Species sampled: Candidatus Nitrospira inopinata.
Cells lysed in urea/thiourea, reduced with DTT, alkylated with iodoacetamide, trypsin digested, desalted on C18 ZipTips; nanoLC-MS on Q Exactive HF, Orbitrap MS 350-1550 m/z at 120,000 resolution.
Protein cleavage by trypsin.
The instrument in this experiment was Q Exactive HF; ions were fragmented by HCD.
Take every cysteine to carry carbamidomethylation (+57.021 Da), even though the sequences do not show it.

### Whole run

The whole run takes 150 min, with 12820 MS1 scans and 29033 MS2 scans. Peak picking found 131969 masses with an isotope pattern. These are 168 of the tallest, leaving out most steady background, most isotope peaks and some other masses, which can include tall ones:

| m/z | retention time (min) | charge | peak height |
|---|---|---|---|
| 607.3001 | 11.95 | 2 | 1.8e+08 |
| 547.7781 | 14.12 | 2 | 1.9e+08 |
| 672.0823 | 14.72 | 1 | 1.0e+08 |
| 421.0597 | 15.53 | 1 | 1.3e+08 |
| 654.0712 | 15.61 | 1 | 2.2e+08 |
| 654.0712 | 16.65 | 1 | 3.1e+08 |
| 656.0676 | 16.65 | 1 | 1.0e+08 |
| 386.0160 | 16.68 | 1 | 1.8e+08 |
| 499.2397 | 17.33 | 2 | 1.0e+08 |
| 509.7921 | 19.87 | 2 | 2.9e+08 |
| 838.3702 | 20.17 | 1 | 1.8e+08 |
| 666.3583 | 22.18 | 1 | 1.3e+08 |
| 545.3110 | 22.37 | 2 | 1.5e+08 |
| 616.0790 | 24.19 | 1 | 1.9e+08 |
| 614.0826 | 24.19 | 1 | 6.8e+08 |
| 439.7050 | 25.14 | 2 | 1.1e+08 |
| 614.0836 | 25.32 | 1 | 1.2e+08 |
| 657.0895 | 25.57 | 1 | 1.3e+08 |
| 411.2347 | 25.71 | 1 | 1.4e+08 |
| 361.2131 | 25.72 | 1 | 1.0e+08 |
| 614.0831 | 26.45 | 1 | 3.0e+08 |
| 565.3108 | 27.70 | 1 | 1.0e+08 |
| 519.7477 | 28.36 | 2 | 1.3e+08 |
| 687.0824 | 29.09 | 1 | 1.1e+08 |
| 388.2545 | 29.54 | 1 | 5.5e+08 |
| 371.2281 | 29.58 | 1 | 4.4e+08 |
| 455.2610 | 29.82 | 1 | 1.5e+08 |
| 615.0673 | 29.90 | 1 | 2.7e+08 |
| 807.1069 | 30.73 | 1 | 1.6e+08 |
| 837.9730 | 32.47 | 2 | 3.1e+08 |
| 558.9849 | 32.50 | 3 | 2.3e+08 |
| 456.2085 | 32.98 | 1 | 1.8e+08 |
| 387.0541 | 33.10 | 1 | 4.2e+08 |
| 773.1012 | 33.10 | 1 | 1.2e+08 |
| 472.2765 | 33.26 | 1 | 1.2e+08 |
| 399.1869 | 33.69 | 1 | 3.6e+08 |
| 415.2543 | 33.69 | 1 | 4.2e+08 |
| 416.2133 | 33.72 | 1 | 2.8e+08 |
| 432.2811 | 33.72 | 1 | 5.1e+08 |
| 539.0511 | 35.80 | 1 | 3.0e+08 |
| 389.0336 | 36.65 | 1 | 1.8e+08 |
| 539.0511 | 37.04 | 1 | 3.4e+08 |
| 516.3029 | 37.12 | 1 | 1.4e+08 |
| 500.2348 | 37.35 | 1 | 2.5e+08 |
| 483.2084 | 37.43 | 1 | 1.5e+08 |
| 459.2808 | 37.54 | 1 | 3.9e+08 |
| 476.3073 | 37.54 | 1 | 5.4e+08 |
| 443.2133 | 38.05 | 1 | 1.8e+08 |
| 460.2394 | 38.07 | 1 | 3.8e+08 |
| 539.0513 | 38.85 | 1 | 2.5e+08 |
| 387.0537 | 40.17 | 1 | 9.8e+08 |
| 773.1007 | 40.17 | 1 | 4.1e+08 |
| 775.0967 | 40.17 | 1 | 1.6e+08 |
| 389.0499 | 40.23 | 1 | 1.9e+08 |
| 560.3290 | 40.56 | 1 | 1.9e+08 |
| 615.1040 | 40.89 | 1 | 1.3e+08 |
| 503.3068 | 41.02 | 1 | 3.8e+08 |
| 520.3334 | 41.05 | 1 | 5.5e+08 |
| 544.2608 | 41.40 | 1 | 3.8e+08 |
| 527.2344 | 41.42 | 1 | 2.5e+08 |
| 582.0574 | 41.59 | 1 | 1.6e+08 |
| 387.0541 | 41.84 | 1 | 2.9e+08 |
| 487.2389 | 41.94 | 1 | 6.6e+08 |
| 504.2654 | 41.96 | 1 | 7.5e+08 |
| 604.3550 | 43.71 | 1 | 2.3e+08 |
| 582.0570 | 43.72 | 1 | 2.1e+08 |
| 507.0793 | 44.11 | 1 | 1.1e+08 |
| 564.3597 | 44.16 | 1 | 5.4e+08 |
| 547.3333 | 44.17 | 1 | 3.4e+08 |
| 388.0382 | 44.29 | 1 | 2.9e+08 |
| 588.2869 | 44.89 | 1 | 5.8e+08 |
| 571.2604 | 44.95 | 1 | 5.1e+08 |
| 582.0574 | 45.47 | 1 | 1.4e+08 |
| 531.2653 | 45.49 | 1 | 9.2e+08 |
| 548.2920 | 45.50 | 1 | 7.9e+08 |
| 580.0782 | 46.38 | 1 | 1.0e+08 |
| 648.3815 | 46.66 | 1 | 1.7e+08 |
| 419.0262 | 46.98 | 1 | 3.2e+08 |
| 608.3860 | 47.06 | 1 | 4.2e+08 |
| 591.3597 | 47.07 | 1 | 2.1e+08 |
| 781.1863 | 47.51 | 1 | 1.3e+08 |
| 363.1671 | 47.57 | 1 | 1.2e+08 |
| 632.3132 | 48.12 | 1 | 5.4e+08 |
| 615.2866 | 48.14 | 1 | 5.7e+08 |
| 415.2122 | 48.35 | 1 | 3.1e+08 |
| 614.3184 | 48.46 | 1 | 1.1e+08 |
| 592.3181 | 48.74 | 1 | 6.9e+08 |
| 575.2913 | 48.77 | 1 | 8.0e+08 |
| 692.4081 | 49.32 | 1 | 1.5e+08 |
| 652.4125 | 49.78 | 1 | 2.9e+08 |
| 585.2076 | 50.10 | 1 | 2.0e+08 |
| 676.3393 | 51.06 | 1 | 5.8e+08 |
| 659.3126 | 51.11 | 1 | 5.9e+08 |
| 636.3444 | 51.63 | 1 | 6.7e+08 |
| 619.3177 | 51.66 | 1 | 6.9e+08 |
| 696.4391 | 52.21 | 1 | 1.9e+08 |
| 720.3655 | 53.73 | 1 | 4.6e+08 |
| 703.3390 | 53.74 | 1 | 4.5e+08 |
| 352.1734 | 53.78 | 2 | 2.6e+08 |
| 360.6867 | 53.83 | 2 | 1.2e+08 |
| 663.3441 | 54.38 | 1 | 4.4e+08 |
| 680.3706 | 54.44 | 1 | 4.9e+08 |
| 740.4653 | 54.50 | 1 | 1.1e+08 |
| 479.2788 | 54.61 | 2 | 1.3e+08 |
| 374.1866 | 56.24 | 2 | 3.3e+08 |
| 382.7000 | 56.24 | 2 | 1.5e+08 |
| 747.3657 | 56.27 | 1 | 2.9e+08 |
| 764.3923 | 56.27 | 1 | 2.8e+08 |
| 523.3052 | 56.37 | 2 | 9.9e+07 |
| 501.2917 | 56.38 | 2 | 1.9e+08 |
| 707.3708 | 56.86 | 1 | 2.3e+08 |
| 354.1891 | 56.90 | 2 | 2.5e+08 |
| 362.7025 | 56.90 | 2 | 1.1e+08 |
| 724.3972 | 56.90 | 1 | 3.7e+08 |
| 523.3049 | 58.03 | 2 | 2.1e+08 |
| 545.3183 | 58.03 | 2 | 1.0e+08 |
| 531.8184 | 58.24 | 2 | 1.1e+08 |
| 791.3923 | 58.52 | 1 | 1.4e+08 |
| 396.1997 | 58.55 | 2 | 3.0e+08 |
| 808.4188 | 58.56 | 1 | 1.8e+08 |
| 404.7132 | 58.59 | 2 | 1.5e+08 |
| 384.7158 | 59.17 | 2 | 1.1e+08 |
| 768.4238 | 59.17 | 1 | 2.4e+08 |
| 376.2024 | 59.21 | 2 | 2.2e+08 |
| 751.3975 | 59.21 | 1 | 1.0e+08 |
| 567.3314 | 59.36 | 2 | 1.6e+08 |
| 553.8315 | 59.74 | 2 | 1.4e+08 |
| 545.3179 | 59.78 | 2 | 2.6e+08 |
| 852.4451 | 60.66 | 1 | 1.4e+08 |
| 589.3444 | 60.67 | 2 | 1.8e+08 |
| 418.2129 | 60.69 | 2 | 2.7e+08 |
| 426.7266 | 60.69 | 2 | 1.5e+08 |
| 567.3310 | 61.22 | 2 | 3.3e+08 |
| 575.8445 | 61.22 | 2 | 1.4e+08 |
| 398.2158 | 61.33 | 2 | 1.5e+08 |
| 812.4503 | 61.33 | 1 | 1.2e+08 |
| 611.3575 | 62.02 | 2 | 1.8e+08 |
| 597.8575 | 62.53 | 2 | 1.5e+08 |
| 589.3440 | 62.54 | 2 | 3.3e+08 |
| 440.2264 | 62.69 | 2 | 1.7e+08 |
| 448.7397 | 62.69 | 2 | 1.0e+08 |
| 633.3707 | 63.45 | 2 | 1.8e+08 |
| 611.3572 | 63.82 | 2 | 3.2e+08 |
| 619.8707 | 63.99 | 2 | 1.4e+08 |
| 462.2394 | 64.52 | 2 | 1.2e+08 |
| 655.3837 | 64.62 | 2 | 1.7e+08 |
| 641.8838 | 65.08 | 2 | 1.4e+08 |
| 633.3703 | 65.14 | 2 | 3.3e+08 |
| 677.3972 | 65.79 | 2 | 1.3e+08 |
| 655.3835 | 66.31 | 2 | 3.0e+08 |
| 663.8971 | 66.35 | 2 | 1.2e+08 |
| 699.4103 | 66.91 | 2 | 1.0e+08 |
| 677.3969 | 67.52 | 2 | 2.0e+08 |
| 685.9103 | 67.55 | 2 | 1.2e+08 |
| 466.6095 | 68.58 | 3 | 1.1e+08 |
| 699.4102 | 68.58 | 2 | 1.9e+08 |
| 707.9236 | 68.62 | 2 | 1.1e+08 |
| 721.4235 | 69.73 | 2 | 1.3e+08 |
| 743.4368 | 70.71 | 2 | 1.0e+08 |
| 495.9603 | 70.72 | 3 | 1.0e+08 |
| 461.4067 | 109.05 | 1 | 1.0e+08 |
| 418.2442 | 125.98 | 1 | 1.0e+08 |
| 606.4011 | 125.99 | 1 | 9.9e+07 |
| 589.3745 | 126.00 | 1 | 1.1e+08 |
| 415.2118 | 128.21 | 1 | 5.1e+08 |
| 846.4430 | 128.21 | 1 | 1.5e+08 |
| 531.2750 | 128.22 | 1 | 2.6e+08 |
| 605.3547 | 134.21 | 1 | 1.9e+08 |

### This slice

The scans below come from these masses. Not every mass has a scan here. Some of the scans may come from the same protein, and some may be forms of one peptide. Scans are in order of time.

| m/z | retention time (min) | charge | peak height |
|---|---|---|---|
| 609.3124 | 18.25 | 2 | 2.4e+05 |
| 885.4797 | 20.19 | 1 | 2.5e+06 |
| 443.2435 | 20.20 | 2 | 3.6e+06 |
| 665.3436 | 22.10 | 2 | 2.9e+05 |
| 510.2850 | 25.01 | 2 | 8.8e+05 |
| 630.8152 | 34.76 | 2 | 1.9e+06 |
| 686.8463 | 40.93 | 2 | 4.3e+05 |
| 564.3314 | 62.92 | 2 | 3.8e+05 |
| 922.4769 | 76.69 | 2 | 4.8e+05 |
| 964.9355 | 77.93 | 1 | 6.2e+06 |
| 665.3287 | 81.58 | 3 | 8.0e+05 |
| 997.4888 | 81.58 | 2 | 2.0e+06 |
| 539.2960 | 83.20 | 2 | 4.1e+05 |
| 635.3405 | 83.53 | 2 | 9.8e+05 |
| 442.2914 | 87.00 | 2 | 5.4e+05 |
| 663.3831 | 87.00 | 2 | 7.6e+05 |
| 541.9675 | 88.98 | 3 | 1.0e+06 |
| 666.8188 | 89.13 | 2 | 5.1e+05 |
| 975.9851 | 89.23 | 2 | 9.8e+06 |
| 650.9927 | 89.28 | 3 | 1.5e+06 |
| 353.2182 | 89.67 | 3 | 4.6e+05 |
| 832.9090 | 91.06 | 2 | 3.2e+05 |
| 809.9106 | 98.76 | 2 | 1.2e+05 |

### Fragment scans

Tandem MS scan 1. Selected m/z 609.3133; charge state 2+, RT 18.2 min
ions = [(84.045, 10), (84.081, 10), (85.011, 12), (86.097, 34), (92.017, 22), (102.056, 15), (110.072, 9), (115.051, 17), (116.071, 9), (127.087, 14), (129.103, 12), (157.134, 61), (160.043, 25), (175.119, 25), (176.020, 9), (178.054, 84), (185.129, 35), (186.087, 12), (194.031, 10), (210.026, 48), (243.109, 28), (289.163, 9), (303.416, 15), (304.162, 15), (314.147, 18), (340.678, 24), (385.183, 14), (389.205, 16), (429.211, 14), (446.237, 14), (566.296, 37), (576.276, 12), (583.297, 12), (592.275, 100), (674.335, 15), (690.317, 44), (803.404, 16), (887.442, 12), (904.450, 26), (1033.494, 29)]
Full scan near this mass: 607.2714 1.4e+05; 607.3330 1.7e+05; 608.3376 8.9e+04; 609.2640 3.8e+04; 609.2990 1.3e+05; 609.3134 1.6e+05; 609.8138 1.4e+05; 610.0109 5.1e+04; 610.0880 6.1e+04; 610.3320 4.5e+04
Peak labels: 157.134 is a(2) | 690.317 is y(6) | 185.129 is b(2) | 86.097 is L/I immonium | 1033.494 is y(9) | 904.450 is y(8) | 175.119 is y(1) | 803.404 is y(7) | 102.056 is E immonium | 576.276 is y(5) | 84.045 is E-H2O immonium | 289.163 is y(2)
Possible sequences:
1. AIETINTGENR (0.99)

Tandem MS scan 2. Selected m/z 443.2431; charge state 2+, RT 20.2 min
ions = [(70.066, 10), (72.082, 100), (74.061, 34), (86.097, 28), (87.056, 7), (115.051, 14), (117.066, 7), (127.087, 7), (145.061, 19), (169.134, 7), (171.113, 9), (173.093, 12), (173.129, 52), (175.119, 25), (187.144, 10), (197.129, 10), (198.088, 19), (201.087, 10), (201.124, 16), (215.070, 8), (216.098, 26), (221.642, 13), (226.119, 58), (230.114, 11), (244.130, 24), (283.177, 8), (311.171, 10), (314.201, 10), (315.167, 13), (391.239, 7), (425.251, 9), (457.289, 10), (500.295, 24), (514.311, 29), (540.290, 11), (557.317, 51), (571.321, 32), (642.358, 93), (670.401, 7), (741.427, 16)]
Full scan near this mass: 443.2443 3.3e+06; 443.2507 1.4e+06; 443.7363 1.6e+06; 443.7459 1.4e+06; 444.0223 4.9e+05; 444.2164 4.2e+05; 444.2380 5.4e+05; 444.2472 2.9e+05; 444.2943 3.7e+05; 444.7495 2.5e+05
Peak labels: 72.082 is V immonium | 642.358 is y(6) | 226.119 is b(2)-H2O | 74.061 is T immonium | 571.321 is y(5) | 175.119 is y(1) | 244.130 is b(2) | 145.061 is b(1) | 741.427 is y(7) | 315.167 is b(3) | 221.642 is y(4)++ | 173.093 is AE-CO internal | 201.087 is AE internal | 197.129 is PV internal | 70.066 is P immonium | 425.251 is y(4)-NH3 | 171.113 is VA internal | 169.134 is PV-CO internal | 117.066 is a(1)
Possible sequences:
1. [+43.0058]-TVAEPVAR (0.90)

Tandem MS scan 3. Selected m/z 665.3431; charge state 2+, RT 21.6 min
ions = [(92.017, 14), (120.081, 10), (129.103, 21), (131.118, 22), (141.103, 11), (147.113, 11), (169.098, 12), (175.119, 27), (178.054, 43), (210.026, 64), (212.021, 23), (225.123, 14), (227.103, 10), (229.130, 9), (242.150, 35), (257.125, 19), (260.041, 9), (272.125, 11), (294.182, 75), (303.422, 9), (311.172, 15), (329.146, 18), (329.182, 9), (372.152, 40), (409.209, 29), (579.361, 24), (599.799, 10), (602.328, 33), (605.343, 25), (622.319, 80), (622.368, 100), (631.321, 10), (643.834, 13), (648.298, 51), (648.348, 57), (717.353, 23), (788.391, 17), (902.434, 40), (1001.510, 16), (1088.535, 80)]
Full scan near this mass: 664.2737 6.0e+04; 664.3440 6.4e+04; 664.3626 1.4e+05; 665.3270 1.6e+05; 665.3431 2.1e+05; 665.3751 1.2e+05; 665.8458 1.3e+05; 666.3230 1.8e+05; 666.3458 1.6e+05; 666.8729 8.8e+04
Peak labels: 1088.535 is y(10) | 372.152 is NADA internal | 902.434 is y(8) | 242.150 is b(2) | 602.328 is y(5) | 175.119 is y(1) | 717.353 is y(6) | 788.391 is y(7) | 1001.510 is y(9) | 311.172 is b(3)-H2O | 225.123 is b(2)-NH3 | 599.799 is y(11)-H2O++ | 329.182 is b(3)
Possible sequences:
1. IQSVNADAQVER (0.99)

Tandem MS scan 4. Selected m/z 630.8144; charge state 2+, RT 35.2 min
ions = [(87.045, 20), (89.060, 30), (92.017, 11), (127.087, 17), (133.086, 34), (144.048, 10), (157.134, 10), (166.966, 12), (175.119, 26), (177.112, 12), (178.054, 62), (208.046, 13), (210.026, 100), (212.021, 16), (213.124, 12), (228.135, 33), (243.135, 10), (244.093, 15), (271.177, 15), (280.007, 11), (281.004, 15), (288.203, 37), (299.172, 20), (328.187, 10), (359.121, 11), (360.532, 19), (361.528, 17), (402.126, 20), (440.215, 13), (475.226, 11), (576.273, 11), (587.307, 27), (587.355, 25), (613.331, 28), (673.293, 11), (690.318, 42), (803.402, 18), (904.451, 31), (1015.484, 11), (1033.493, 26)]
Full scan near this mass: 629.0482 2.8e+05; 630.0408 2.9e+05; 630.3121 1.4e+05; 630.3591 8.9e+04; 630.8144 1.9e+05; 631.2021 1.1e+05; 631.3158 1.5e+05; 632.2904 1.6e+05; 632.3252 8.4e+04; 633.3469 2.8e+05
Compared with scan 1, this peptide measures about 43.00 Da heavier. Recurring here: that scan's y(1), y(5), y(6), y(7), y(8) and y(9). Shifted by that mass: scan 1's b(2) to 228.135.
Peak labels: 690.318 is y(6) | 228.135 is b(2) | 904.451 is y(8) | 175.119 is y(1) | 1033.493 is y(9) | 803.402 is y(7) | 440.215 is b(4)-H2O | 576.273 is y(5) | 475.226 is y(4) | 1015.484 is y(9)-H2O | 673.293 is y(6)-NH3
Possible sequences:
1. [+43.0058]-AIETINTGENR (0.80)

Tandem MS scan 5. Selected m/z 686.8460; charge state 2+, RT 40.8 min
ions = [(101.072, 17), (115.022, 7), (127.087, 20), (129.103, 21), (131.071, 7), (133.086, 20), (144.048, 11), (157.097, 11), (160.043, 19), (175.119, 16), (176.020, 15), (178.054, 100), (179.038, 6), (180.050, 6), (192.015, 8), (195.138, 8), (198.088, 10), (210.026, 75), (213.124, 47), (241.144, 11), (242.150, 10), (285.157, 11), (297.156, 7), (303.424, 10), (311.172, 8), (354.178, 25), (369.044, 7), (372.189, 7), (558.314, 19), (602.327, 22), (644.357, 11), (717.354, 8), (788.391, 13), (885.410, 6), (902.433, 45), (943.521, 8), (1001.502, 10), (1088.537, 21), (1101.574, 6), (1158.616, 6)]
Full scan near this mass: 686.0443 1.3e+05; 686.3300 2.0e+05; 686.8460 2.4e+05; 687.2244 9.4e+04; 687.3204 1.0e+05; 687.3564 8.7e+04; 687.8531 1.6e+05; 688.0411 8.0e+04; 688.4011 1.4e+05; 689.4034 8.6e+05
Against scan 3, the neutral mass is about 43.01 Da heavier. Shared peaks include that scan's y(1), y(5), y(6), y(7), y(8), y(9) and y(10). Moved by the same mass: that scan's b(2) to 285.157, b(3) to 372.189.
Peak labels: 902.433 is y(8) | 354.178 is b(3)-H2O | 602.327 is y(5) | 129.103 is a(1) | 1088.537 is y(10) | 101.072 is Q immonium | 175.119 is y(1) | 788.391 is y(7) | 285.157 is b(2) | 157.097 is b(1) | 1001.502 is y(9) | 717.354 is y(6) | 372.189 is b(3) | 885.410 is y(8)-NH3
Possible sequences:
1. [+43.0058]-IQSVNADAQVER (0.90)

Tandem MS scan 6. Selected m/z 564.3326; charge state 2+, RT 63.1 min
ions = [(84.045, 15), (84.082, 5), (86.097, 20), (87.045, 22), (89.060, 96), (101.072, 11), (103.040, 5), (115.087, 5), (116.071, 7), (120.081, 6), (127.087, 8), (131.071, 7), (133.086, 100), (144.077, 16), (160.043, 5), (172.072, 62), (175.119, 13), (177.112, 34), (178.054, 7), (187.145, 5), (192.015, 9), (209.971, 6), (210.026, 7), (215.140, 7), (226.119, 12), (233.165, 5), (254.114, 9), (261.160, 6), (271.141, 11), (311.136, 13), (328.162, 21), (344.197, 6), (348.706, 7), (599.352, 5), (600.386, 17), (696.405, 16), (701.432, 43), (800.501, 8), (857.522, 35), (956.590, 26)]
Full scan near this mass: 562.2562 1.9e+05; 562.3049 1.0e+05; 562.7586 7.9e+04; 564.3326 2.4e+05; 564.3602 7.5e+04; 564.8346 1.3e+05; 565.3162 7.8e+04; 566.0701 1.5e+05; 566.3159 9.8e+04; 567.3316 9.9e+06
Peak labels: 172.072 is b(1) | 701.432 is y(7) | 857.522 is y(9) | 956.590 is y(10) | 328.162 is b(3) | 86.097 is L/I immonium | 600.386 is y(6) | 144.077 is a(1) | 84.045 is Q-NH3 immonium | 175.119 is y(1) | 311.136 is b(3)-NH3 | 271.141 is b(2) | 101.072 is Q immonium | 254.114 is b(2)-NH3 | 800.501 is y(8)
Possible sequences:
1. [+43.0058]-QVGVTGAALLR (0.80)

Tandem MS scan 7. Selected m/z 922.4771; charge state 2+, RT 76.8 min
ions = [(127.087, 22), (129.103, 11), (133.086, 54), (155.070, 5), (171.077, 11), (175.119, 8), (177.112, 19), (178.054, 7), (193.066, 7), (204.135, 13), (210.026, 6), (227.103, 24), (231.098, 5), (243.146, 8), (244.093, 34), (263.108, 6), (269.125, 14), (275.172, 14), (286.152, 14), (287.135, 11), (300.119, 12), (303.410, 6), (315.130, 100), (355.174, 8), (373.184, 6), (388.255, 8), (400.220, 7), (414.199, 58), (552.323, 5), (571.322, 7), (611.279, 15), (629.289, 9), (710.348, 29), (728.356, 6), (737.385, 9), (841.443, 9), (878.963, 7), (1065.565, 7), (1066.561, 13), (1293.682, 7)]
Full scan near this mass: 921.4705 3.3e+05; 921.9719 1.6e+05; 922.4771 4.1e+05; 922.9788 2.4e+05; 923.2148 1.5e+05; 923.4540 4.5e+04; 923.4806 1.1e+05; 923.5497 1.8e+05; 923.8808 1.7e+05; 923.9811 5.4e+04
Peak labels: 275.172 is y(3) | 204.135 is y(2) | 1066.561 is y(10) isotope | 129.103 is y(1)-H2O | 737.385 is y(7) | 388.255 is y(4) | 1065.565 is y(10) | 728.356 is b(13)++
Possible sequences:
1. MAKSMTKSQIADYLAGK via the M+1 peak (0.75)

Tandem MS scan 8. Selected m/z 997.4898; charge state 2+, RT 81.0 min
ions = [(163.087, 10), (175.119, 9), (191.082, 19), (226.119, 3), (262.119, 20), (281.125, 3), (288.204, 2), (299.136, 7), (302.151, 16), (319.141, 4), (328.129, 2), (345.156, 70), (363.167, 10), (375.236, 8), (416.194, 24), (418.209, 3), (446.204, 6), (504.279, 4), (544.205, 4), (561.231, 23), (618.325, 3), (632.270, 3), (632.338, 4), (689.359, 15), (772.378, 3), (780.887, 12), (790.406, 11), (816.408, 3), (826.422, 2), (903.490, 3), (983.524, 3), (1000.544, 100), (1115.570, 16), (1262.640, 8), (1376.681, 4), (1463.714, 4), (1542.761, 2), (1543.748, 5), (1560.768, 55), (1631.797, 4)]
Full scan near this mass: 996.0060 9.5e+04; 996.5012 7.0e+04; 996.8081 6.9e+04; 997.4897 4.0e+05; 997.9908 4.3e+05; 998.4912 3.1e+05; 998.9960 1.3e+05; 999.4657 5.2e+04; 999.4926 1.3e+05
Peak labels: 1000.544 is y(10) | 345.156 is b(3)-H2O | 1560.768 is y(15) | 416.194 is b(4)-H2O | 561.231 is PSNFD internal | 262.119 is b(2) | 191.082 is b(1) | 1115.570 is y(11) | 689.359 is y(7) | 780.887 is y(15)++ | 790.406 is y(8) | 363.167 is b(3) | 163.087 is a(1) | 175.119 is y(1) | 1262.640 is y(12) | 375.236 is y(3) | 299.136 is PSN internal | 446.204 is PSNF internal | 1543.748 is y(15)-NH3 | 1463.714 is y(14) | 1376.681 is y(13) | 632.338 is y(6) | 1631.797 is y(16) | 504.279 is y(4) | 772.378 is y(15)-NH3++ | 281.125 is PSN-H2O internal | 903.490 is y(9) | 816.408 is y(16)++ | 983.524 is y(10)-NH3 | 288.204 is y(2) | 1542.761 is y(15)-H2O
Possible sequences:
1. [+43.0058]-FATAPSNFDPLTGGAESIR (0.85)

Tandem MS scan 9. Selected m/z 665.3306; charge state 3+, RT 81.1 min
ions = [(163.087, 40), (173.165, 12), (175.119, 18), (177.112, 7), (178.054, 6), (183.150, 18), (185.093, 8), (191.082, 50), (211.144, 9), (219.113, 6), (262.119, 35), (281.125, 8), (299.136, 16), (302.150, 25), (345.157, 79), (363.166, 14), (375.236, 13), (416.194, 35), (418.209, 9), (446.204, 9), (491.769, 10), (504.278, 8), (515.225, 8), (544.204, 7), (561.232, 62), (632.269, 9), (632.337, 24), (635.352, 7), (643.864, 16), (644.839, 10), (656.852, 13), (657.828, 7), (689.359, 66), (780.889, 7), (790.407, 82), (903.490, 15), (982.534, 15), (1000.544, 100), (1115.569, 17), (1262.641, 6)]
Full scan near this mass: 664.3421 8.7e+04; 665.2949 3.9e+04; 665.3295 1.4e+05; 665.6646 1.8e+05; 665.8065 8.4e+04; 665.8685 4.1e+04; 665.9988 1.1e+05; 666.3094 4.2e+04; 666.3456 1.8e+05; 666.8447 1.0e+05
The same neutral mass as scan 8, in a different charge state and at about the same time. Shared peaks include that scan's y(6), y(7), y(8), y(9), y(10), y(11), y(12) and y(15)++.
Peak labels: 1000.544 is y(10) | 790.407 is y(8) | 345.157 is b(3)-H2O | 689.359 is y(7) | 561.232 is PSNFD internal | 191.082 is b(1) | 163.087 is a(1) | 416.194 is b(4)-H2O | 262.119 is b(2) | 632.337 is y(6) | 183.150 is PL-CO internal | 175.119 is y(1) | 1115.569 is y(11) | 299.136 is PSN internal | 903.490 is y(9) | 982.534 is y(10)-H2O | 363.166 is b(3) | 375.236 is y(3) | 491.769 is y(10)-H2O++ | 446.204 is PSNF internal | 211.144 is PL internal | 504.278 is y(4) | 185.093 is PS internal | 281.125 is PSN-H2O internal | 780.889 is y(15)++ | 1262.641 is y(12)
Possible sequences:
1. [+43.0058]-FATAPSNFDPLTGGAESIR (0.90)

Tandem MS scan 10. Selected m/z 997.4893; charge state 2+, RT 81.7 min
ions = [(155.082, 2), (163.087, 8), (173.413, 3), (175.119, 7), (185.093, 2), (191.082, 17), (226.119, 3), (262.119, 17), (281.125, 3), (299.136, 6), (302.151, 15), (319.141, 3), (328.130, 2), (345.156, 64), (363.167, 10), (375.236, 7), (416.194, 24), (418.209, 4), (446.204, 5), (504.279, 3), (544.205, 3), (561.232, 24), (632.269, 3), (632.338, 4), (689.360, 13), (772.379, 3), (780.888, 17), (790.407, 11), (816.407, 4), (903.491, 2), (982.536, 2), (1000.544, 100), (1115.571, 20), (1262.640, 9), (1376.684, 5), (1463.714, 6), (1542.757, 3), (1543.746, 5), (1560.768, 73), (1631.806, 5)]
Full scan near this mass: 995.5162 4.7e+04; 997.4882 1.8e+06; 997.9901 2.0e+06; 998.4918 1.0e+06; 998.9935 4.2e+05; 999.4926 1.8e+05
The same precursor as scan 8. Shared peaks include that scan's y(11), y(12), y(13), y(14), y(15), y(15)++, y(16) and y(16)++.
Peak labels: 1000.544 is y(10) | 1560.768 is y(15) | 345.156 is b(3)-H2O | 416.194 is b(4)-H2O | 561.232 is PSNFD internal | 1115.571 is y(11) | 780.888 is y(15)++ | 262.119 is b(2) | 191.082 is b(1) | 689.360 is y(7) | 790.407 is y(8) | 363.167 is b(3) | 1262.640 is y(12) | 163.087 is a(1) | 375.236 is y(3) | 175.119 is y(1) | 299.136 is PSN internal | 1463.714 is y(14) | 446.204 is PSNF internal | 1376.684 is y(13) | 1543.746 is y(15)-NH3 | 1631.806 is y(16) | 816.407 is y(16)++ | 632.338 is y(6) | 281.125 is PSN-H2O internal | 1542.757 is y(15)-H2O | 504.279 is y(4) | 772.379 is y(15)-NH3++ | 903.491 is y(9) | 185.093 is PS internal | 982.536 is y(10)-H2O
Possible sequences:
1. [+43.0058]-FATAPSNFDPLTGGAESIR (0.85)

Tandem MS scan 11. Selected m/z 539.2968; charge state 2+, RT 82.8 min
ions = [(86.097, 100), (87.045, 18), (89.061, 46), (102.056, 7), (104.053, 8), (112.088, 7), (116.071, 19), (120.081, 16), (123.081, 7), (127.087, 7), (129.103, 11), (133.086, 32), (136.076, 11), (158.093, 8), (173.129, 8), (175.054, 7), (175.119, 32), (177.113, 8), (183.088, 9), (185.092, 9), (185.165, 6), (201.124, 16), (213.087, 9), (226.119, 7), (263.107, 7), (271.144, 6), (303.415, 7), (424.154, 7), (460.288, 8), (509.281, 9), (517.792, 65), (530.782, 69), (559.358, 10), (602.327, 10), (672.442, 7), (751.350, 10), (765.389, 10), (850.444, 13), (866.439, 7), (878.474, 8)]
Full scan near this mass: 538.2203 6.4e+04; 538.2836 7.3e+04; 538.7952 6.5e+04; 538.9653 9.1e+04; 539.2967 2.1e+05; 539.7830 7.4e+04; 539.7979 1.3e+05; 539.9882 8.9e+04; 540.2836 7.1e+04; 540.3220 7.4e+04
Peak labels: 86.097 is L/I immonium | 530.782 is precursor-NH3++ | 175.119 is y(1) | 136.076 is Y immonium | 765.389 is y(6) | 602.327 is y(5) | 878.474 is y(7) | 158.093 is y(1)-NH3 | 112.088 is R-NH3 immonium | 102.056 is E immonium
Possible sequences:
1. [+43.0058]-RIYGLQER (0.70)

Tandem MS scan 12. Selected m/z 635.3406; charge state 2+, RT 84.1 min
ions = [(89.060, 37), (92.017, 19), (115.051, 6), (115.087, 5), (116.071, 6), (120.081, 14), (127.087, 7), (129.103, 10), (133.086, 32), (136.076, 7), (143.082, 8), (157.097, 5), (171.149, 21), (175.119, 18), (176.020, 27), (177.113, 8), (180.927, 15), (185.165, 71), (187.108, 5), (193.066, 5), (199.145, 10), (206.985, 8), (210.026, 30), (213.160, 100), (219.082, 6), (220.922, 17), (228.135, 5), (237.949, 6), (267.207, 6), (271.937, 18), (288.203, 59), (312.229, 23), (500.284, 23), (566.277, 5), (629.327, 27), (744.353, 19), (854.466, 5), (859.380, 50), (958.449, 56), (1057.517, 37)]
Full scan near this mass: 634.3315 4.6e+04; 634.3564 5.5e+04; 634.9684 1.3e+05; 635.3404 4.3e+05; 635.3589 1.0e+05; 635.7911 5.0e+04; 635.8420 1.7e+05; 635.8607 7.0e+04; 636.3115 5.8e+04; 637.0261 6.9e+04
Peak labels: 213.160 is b(2) | 185.165 is a(2) | 288.203 is y(2) | 958.449 is y(8) | 859.380 is y(7) | 1057.517 is y(9) | 629.327 is y(5) | 500.284 is y(4) | 312.229 is b(3) | 171.149 is VV-CO internal | 744.353 is y(6) | 175.119 is y(1) | 199.145 is VV internal
Possible sequences:
1. VLVVDDEPDIR (0.99)

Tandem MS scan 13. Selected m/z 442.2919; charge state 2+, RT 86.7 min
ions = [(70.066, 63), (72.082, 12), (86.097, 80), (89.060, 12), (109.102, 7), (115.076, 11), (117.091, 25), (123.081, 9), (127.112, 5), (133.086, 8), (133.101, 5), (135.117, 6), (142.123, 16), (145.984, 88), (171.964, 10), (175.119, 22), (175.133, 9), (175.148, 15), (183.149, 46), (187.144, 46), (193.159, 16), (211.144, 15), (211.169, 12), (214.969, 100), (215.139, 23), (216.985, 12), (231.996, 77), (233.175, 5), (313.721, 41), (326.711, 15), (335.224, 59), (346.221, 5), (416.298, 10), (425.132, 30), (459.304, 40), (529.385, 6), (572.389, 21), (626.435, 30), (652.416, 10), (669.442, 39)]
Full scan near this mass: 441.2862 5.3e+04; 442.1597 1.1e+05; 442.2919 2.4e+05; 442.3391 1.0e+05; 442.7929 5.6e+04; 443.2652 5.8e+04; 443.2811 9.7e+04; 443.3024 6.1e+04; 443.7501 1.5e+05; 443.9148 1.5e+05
Peak labels: 86.097 is L/I immonium | 70.066 is P immonium | 335.224 is y(5)++ | 187.144 is a(2) | 459.304 is y(3) | 669.442 is y(5) | 215.139 is b(2) | 175.119 is y(1) | 572.389 is y(4) | 326.711 is y(5)-NH3++ | 652.416 is y(5)-NH3 | 346.221 is y(2)
Possible sequences:
1. ITPILK[+43.0058]R (0.90)

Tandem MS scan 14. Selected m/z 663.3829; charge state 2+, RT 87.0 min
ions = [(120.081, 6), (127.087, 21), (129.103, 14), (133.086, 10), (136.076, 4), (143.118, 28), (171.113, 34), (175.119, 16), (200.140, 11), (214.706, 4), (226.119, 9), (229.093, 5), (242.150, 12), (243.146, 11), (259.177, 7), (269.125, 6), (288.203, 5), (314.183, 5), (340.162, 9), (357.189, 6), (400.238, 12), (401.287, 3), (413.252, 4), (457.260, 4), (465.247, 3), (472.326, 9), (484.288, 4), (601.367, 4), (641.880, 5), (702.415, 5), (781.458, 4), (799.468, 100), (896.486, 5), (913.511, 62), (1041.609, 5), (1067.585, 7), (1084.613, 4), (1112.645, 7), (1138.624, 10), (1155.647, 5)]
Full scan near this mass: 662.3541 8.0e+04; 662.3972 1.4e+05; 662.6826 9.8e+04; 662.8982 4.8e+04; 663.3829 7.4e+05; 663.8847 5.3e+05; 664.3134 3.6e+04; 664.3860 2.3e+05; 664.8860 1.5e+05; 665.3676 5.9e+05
Peak labels: 799.468 is y(7) | 913.511 is y(8) | 171.113 is b(2) | 143.118 is a(2) | 175.119 is y(1) | 242.150 is b(3) | 400.238 is y(7)++ | 243.146 is AK[+43.0058] internal | 1138.624 is y(10)-NH3 | 472.326 is y(4) | 1067.585 is y(9)-NH3 | 357.189 is AK[+43.0058]N internal | 702.415 is y(6) | 1155.647 is y(10) | 288.203 is y(2) | 896.486 is y(8)-NH3 | 457.260 is y(8)++ | 601.367 is y(5) | 413.252 is b(4) | 1084.613 is y(9) | 781.458 is y(7)-H2O | 401.287 is y(3)
Possible sequences:
1. AVAK[+43.0058]NPTEALLR (0.90)

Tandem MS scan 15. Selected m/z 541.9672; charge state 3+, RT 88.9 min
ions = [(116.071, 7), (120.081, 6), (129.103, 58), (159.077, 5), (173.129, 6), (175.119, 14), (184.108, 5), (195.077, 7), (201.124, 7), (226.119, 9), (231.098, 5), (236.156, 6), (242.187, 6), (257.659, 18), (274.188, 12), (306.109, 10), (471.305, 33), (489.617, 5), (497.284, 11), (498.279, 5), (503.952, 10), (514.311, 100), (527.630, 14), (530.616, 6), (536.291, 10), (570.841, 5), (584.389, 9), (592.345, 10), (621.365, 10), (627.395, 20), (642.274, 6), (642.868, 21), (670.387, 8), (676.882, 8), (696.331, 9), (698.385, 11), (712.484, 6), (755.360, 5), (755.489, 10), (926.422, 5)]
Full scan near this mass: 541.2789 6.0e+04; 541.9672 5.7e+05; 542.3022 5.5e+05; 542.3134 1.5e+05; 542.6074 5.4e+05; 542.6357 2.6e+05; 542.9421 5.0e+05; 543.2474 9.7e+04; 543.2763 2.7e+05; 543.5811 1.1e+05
Peak labels: 514.311 is y(4) | 642.868 is y(11)++ | 627.395 is y(5) | 257.659 is y(4)++ | 175.119 is y(1) | 497.284 is y(4)-NH3 | 698.385 is y(12)-NH3++ | 503.952 is y(13)+++ | 536.291 is precursor-NH3+++ | 592.345 is y(10)++ | 755.489 is y(6) | 226.119 is PQ internal | 195.077 is b(2)-NH3 | 242.187 is IK internal | 642.274 is PQTGEE internal | 184.108 is a(2) | 159.077 is TG internal
Possible sequences:
1. NPQTGEEIKIPAK[+43.0058]R (0.35)

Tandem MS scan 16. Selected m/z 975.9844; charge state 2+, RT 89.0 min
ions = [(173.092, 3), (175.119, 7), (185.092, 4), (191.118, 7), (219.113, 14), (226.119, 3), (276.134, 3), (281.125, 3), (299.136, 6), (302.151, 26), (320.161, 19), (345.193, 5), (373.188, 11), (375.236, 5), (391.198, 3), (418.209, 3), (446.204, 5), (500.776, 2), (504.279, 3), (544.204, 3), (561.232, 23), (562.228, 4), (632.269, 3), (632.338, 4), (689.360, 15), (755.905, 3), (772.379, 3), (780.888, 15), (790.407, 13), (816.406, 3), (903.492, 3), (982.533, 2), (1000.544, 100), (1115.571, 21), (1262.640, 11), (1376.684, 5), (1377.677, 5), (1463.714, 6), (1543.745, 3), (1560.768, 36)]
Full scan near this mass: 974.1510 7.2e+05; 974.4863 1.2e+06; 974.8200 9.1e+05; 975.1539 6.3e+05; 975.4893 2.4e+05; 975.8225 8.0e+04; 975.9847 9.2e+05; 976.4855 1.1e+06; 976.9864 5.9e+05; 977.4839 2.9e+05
Compared with scan 10, this peptide measures about 43.01 Da lighter. Recurring here: that scan's y(10), y(11), y(12), y(13), y(14), y(15), y(15)++ and y(16)++. Shifted by that mass: that scan's b(2) to 219.113, b(3) to 320.161.
Peak labels: 1000.544 is y(10) | 1560.768 is y(15) | 302.151 is b(3)-H2O | 561.232 is PSNFD internal | 1115.571 is y(11) | 320.161 is b(3) | 780.888 is y(15)++ | 689.360 is y(7) | 219.113 is b(2) | 790.407 is y(8) | 373.188 is b(4)-H2O | 1262.640 is y(12) | 191.118 is a(2) | 175.119 is y(1) | 299.136 is PSN internal | 1463.714 is y(14) | 375.236 is y(3) | 1377.677 is y(13) isotope | 1376.684 is y(13) | 446.204 is PSNF internal | 632.338 is y(6) | 185.092 is PS internal | 1543.745 is y(15)-NH3 | 903.492 is y(9) | 772.379 is y(15)-NH3++ | 816.406 is y(16)++ | 391.198 is b(4) | 281.125 is PSN-H2O internal | 173.092 is AT internal | 504.279 is y(4) | 500.776 is y(10)++ | 982.533 is y(10)-H2O
Possible sequences:
1. FATAPSNFDPLTGGAESIR (0.99)

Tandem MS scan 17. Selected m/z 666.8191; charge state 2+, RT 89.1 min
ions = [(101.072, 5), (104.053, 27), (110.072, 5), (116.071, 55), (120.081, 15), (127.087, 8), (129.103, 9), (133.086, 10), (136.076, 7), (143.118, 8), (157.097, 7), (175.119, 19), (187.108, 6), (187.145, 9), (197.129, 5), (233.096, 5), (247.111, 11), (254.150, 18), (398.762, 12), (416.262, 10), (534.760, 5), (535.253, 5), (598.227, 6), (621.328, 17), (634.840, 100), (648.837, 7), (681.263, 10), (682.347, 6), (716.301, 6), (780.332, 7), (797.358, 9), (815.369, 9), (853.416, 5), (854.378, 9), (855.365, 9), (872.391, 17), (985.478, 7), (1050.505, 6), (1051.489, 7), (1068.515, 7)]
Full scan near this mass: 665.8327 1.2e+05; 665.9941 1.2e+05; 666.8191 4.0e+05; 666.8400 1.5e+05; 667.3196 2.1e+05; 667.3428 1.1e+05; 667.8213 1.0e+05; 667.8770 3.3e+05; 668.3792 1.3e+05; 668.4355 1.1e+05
Peak labels: 116.071 is y(1) | 104.053 is M immonium | 872.391 is b(8) | 247.111 is y(2) | 815.369 is b(7) | 855.365 is b(8)-NH3 | 797.358 is b(7)-H2O | 854.378 is b(8)-H2O | 136.076 is Y immonium | 985.478 is b(9) | 1068.515 is b(10)-H2O | 716.301 is b(6) | 598.227 is b(5)-NH3 | 534.760 is b(10)-H2O++ | 110.072 is H immonium | 535.253 is b(10)-NH3++ | 101.072 is a(1)
Possible sequences:
1. QHGYETVGITMP (0.99)

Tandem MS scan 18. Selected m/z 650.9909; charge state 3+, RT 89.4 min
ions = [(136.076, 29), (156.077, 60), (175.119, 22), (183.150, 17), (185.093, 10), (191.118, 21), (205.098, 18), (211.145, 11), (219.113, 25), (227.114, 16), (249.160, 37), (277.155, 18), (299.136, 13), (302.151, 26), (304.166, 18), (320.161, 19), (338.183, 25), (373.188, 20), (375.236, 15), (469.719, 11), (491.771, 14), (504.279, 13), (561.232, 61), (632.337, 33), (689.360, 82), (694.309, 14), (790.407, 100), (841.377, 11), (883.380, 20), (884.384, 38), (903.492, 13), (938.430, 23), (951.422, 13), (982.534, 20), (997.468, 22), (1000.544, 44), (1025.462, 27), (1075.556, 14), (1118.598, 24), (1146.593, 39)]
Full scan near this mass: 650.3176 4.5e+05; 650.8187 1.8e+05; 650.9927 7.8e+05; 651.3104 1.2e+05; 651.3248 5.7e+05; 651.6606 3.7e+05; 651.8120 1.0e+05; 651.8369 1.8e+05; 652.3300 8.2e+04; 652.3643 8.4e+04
The same neutral mass as scan 16, in a different charge state and at about the same time. Shared peaks include scan 16's y(1), y(3), y(4), y(6), y(7), y(8), y(9) and y(10).
Peak labels: 790.407 is y(8) | 689.360 is y(7) | 561.232 is PSNFD internal | 1000.544 is y(10) | 632.337 is y(6) | 302.151 is b(3)-H2O | 219.113 is b(2) | 175.119 is y(1) | 191.118 is a(2) | 373.188 is b(4)-H2O | 982.534 is y(10)-H2O | 320.161 is b(3) | 183.150 is PL-CO internal | 375.236 is y(3) | 491.771 is y(10)-H2O++ | 504.279 is y(4) | 951.422 is b(9) | 903.492 is y(9) | 299.136 is PSN internal | 211.145 is PL internal | 185.093 is PS internal
Possible sequences:
1. FATAPSNFDPLTGGAESIR (0.99)

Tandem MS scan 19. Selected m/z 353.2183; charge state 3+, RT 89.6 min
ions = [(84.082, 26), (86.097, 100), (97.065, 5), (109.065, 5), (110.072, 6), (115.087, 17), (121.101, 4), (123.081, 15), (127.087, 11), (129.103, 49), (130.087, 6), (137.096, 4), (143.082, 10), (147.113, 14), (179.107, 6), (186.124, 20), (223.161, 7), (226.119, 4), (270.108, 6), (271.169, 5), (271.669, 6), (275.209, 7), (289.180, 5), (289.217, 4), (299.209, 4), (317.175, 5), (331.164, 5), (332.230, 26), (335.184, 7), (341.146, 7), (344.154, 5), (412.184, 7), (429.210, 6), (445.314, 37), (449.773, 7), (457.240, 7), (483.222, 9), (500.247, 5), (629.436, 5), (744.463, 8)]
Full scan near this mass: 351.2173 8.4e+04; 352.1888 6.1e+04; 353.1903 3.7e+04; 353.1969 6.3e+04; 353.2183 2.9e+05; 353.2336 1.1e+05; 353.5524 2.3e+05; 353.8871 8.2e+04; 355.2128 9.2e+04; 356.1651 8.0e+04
Peak labels: 86.097 is L/I immonium | 129.103 is y(1)-H2O | 445.314 is y(4) | 84.082 is K-NH3 immonium | 332.230 is y(3) | 186.124 is GK internal | 147.113 is y(1) | 483.222 is b(5)-NH3 | 744.463 is y(7) | 412.184 is b(4)-NH3 | 223.161 is y(4)++ | 275.209 is y(2) | 130.087 is y(1)-NH3 | 429.210 is b(4) | 629.436 is y(6) | 500.247 is b(5) | 299.209 is LGK internal
Possible sequences:
1. [+43.0058]-AAKDAILGKK (0.80)
2. AAK[+43.0058]DAILGKK (0.10)
These differ only in where the modification sits.

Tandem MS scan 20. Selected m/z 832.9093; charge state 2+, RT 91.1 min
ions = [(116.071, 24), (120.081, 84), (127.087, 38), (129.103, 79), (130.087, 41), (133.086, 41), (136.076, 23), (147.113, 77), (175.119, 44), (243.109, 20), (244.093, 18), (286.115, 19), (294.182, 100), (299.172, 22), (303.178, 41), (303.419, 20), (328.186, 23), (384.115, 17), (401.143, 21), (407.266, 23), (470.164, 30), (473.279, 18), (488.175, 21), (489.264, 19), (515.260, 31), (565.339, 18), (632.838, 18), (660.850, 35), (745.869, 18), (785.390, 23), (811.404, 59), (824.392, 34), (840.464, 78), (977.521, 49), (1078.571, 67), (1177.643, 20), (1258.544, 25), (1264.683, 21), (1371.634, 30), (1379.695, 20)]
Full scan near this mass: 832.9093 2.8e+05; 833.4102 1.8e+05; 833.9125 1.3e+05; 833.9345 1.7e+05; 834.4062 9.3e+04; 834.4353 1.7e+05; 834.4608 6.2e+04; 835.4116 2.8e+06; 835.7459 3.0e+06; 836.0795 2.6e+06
Peak labels: 294.182 is y(2) | 120.081 is F immonium | 129.103 is y(1)-H2O | 840.464 is y(8) | 147.113 is y(1) | 1078.571 is y(10) | 977.521 is y(9) | 130.087 is y(1)-NH3 | 824.392 is precursor-NH3++ | 1371.634 is b(13) | 470.164 is b(4)-H2O | 1258.544 is b(12) | 407.266 is y(3) | 401.143 is b(3) | 488.175 is b(4) | 1264.683 is y(12) | 1177.643 is y(11) | 1379.695 is y(13) | 286.115 is b(2) | 489.264 is y(9)++ | 244.093 is QD internal | 745.869 is y(14)-NH3++ | 565.339 is y(5) | 632.838 is y(12)++ | 384.115 is b(3)-NH3
Possible sequences:
1. [+43.0058]-NQDSVTHGFASALFK (0.85)

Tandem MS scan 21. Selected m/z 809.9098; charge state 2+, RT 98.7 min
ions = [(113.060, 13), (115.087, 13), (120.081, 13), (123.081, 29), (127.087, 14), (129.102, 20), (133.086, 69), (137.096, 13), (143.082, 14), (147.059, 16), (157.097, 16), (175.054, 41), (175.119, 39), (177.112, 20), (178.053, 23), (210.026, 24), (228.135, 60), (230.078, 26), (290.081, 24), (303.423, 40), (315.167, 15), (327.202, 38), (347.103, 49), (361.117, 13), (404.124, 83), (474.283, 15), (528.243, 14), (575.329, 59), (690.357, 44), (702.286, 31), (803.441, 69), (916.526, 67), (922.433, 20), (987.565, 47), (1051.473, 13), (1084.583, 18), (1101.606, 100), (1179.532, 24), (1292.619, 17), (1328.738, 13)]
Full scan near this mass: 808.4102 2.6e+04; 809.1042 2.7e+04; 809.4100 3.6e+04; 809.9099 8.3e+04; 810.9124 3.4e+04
Peak labels: 228.135 is b(2) | 175.119 is y(1) | 327.202 is b(3) | 1179.532 is y(10) | 129.102 is a(1) | 922.433 is y(8) | 1292.619 is y(11) | 157.097 is b(1) | 1051.473 is y(9)
Possible sequences:
1. [+43.0058]-LAVIQEAMETVESR (0.85)

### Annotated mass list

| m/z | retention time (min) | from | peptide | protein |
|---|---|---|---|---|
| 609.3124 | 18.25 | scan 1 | AIETINTGENR | Putative Response regulator, CheY-like (A0A0S4KVV2) |
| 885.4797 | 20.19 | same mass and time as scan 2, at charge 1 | [+43.0058]-TVAEPVAR | Putative Universal stress protein (A0A0S4KWP8) |
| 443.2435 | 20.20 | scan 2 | [+43.0058]-TVAEPVAR | Putative Universal stress protein (A0A0S4KWP8) |
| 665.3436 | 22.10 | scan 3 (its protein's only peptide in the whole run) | IQSVNADAQVER | fusA (rests on one peptide) |
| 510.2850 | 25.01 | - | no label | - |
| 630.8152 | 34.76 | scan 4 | [+43.0058]-AIETINTGENR (uncertain) | Putative Response regulator, CheY-like (A0A0S4KVV2), if the peptide is right |
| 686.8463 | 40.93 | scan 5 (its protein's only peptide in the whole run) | [+43.0058]-IQSVNADAQVER | fusA (rests on one peptide) |
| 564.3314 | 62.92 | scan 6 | [+43.0058]-QVGVTGAALLR (uncertain) | rpsD, if the peptide is right |
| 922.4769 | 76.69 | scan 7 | MAKSMTKSQIADYLAGK via the M+1 peak (uncertain) | hup, if the peptide is right |
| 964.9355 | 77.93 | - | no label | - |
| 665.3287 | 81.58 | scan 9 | [+43.0058]-FATAPSNFDPLTGGAESIR | EfeO-type cupredoxin-like domain-containing protein (A0A0S4KQI3) |
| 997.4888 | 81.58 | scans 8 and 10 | [+43.0058]-FATAPSNFDPLTGGAESIR | EfeO-type cupredoxin-like domain-containing protein (A0A0S4KQI3) |
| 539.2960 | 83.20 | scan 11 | [+43.0058]-RIYGLQER (uncertain) | rpsD, if the peptide is right |
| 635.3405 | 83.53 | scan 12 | VLVVDDEPDIR | Putative Response regulator, CheY-like (A0A0S4KVV2) |
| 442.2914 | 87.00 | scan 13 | ITPILK[+43.0058]R | Putative Universal stress protein (A0A0S4KWP8) |
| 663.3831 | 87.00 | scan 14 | AVAK[+43.0058]NPTEALLR | Putative Universal stress protein (A0A0S4KWP8) |
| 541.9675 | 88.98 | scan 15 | NPQTGEEIKIPAK[+43.0058]R (only a guess) | hup, if the peptide is right |
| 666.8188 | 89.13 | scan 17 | QHGYETVGITMP | EfeO-type cupredoxin-like domain-containing protein (A0A0S4KQI3) |
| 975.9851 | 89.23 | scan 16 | FATAPSNFDPLTGGAESIR | EfeO-type cupredoxin-like domain-containing protein (A0A0S4KQI3) |
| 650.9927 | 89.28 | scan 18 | FATAPSNFDPLTGGAESIR | EfeO-type cupredoxin-like domain-containing protein (A0A0S4KQI3) |
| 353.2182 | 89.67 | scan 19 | [+43.0058]-AAKDAILGKK (site uncertain) | hup |
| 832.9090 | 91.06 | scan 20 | [+43.0058]-NQDSVTHGFASALFK | EfeO-type cupredoxin-like domain-containing protein (A0A0S4KQI3) |
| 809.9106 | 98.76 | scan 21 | [+43.0058]-LAVIQEAMETVESR | rpsD |

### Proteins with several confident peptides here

- Scans 1 and 12: 2 peptides of Putative Response regulator, CheY-like (NITINOP_1548, A0A0S4KVV2, Candidatus Nitrospira). These scans cover residues 19-29 and 52-62 of its 144 residues. Scan 4 may belong here too.
- Scans 2, 13 and 14: 3 peptides of Putative Universal stress protein (NITINOP_2626, A0A0S4KWP8, Candidatus Nitrospira). These scans cover residues 65-71, 96-107 and 134-141 of its 287 residues.
- Scans 8, 9, 10, 16, 17, 18 and 20: 3 peptides of EfeO-type cupredoxin-like domain-containing protein (NITINOP_0638, A0A0S4KQI3, Candidatus Nitrospira). These scans cover residues 52-63, 73-87 and 119-137 of its 164 residues.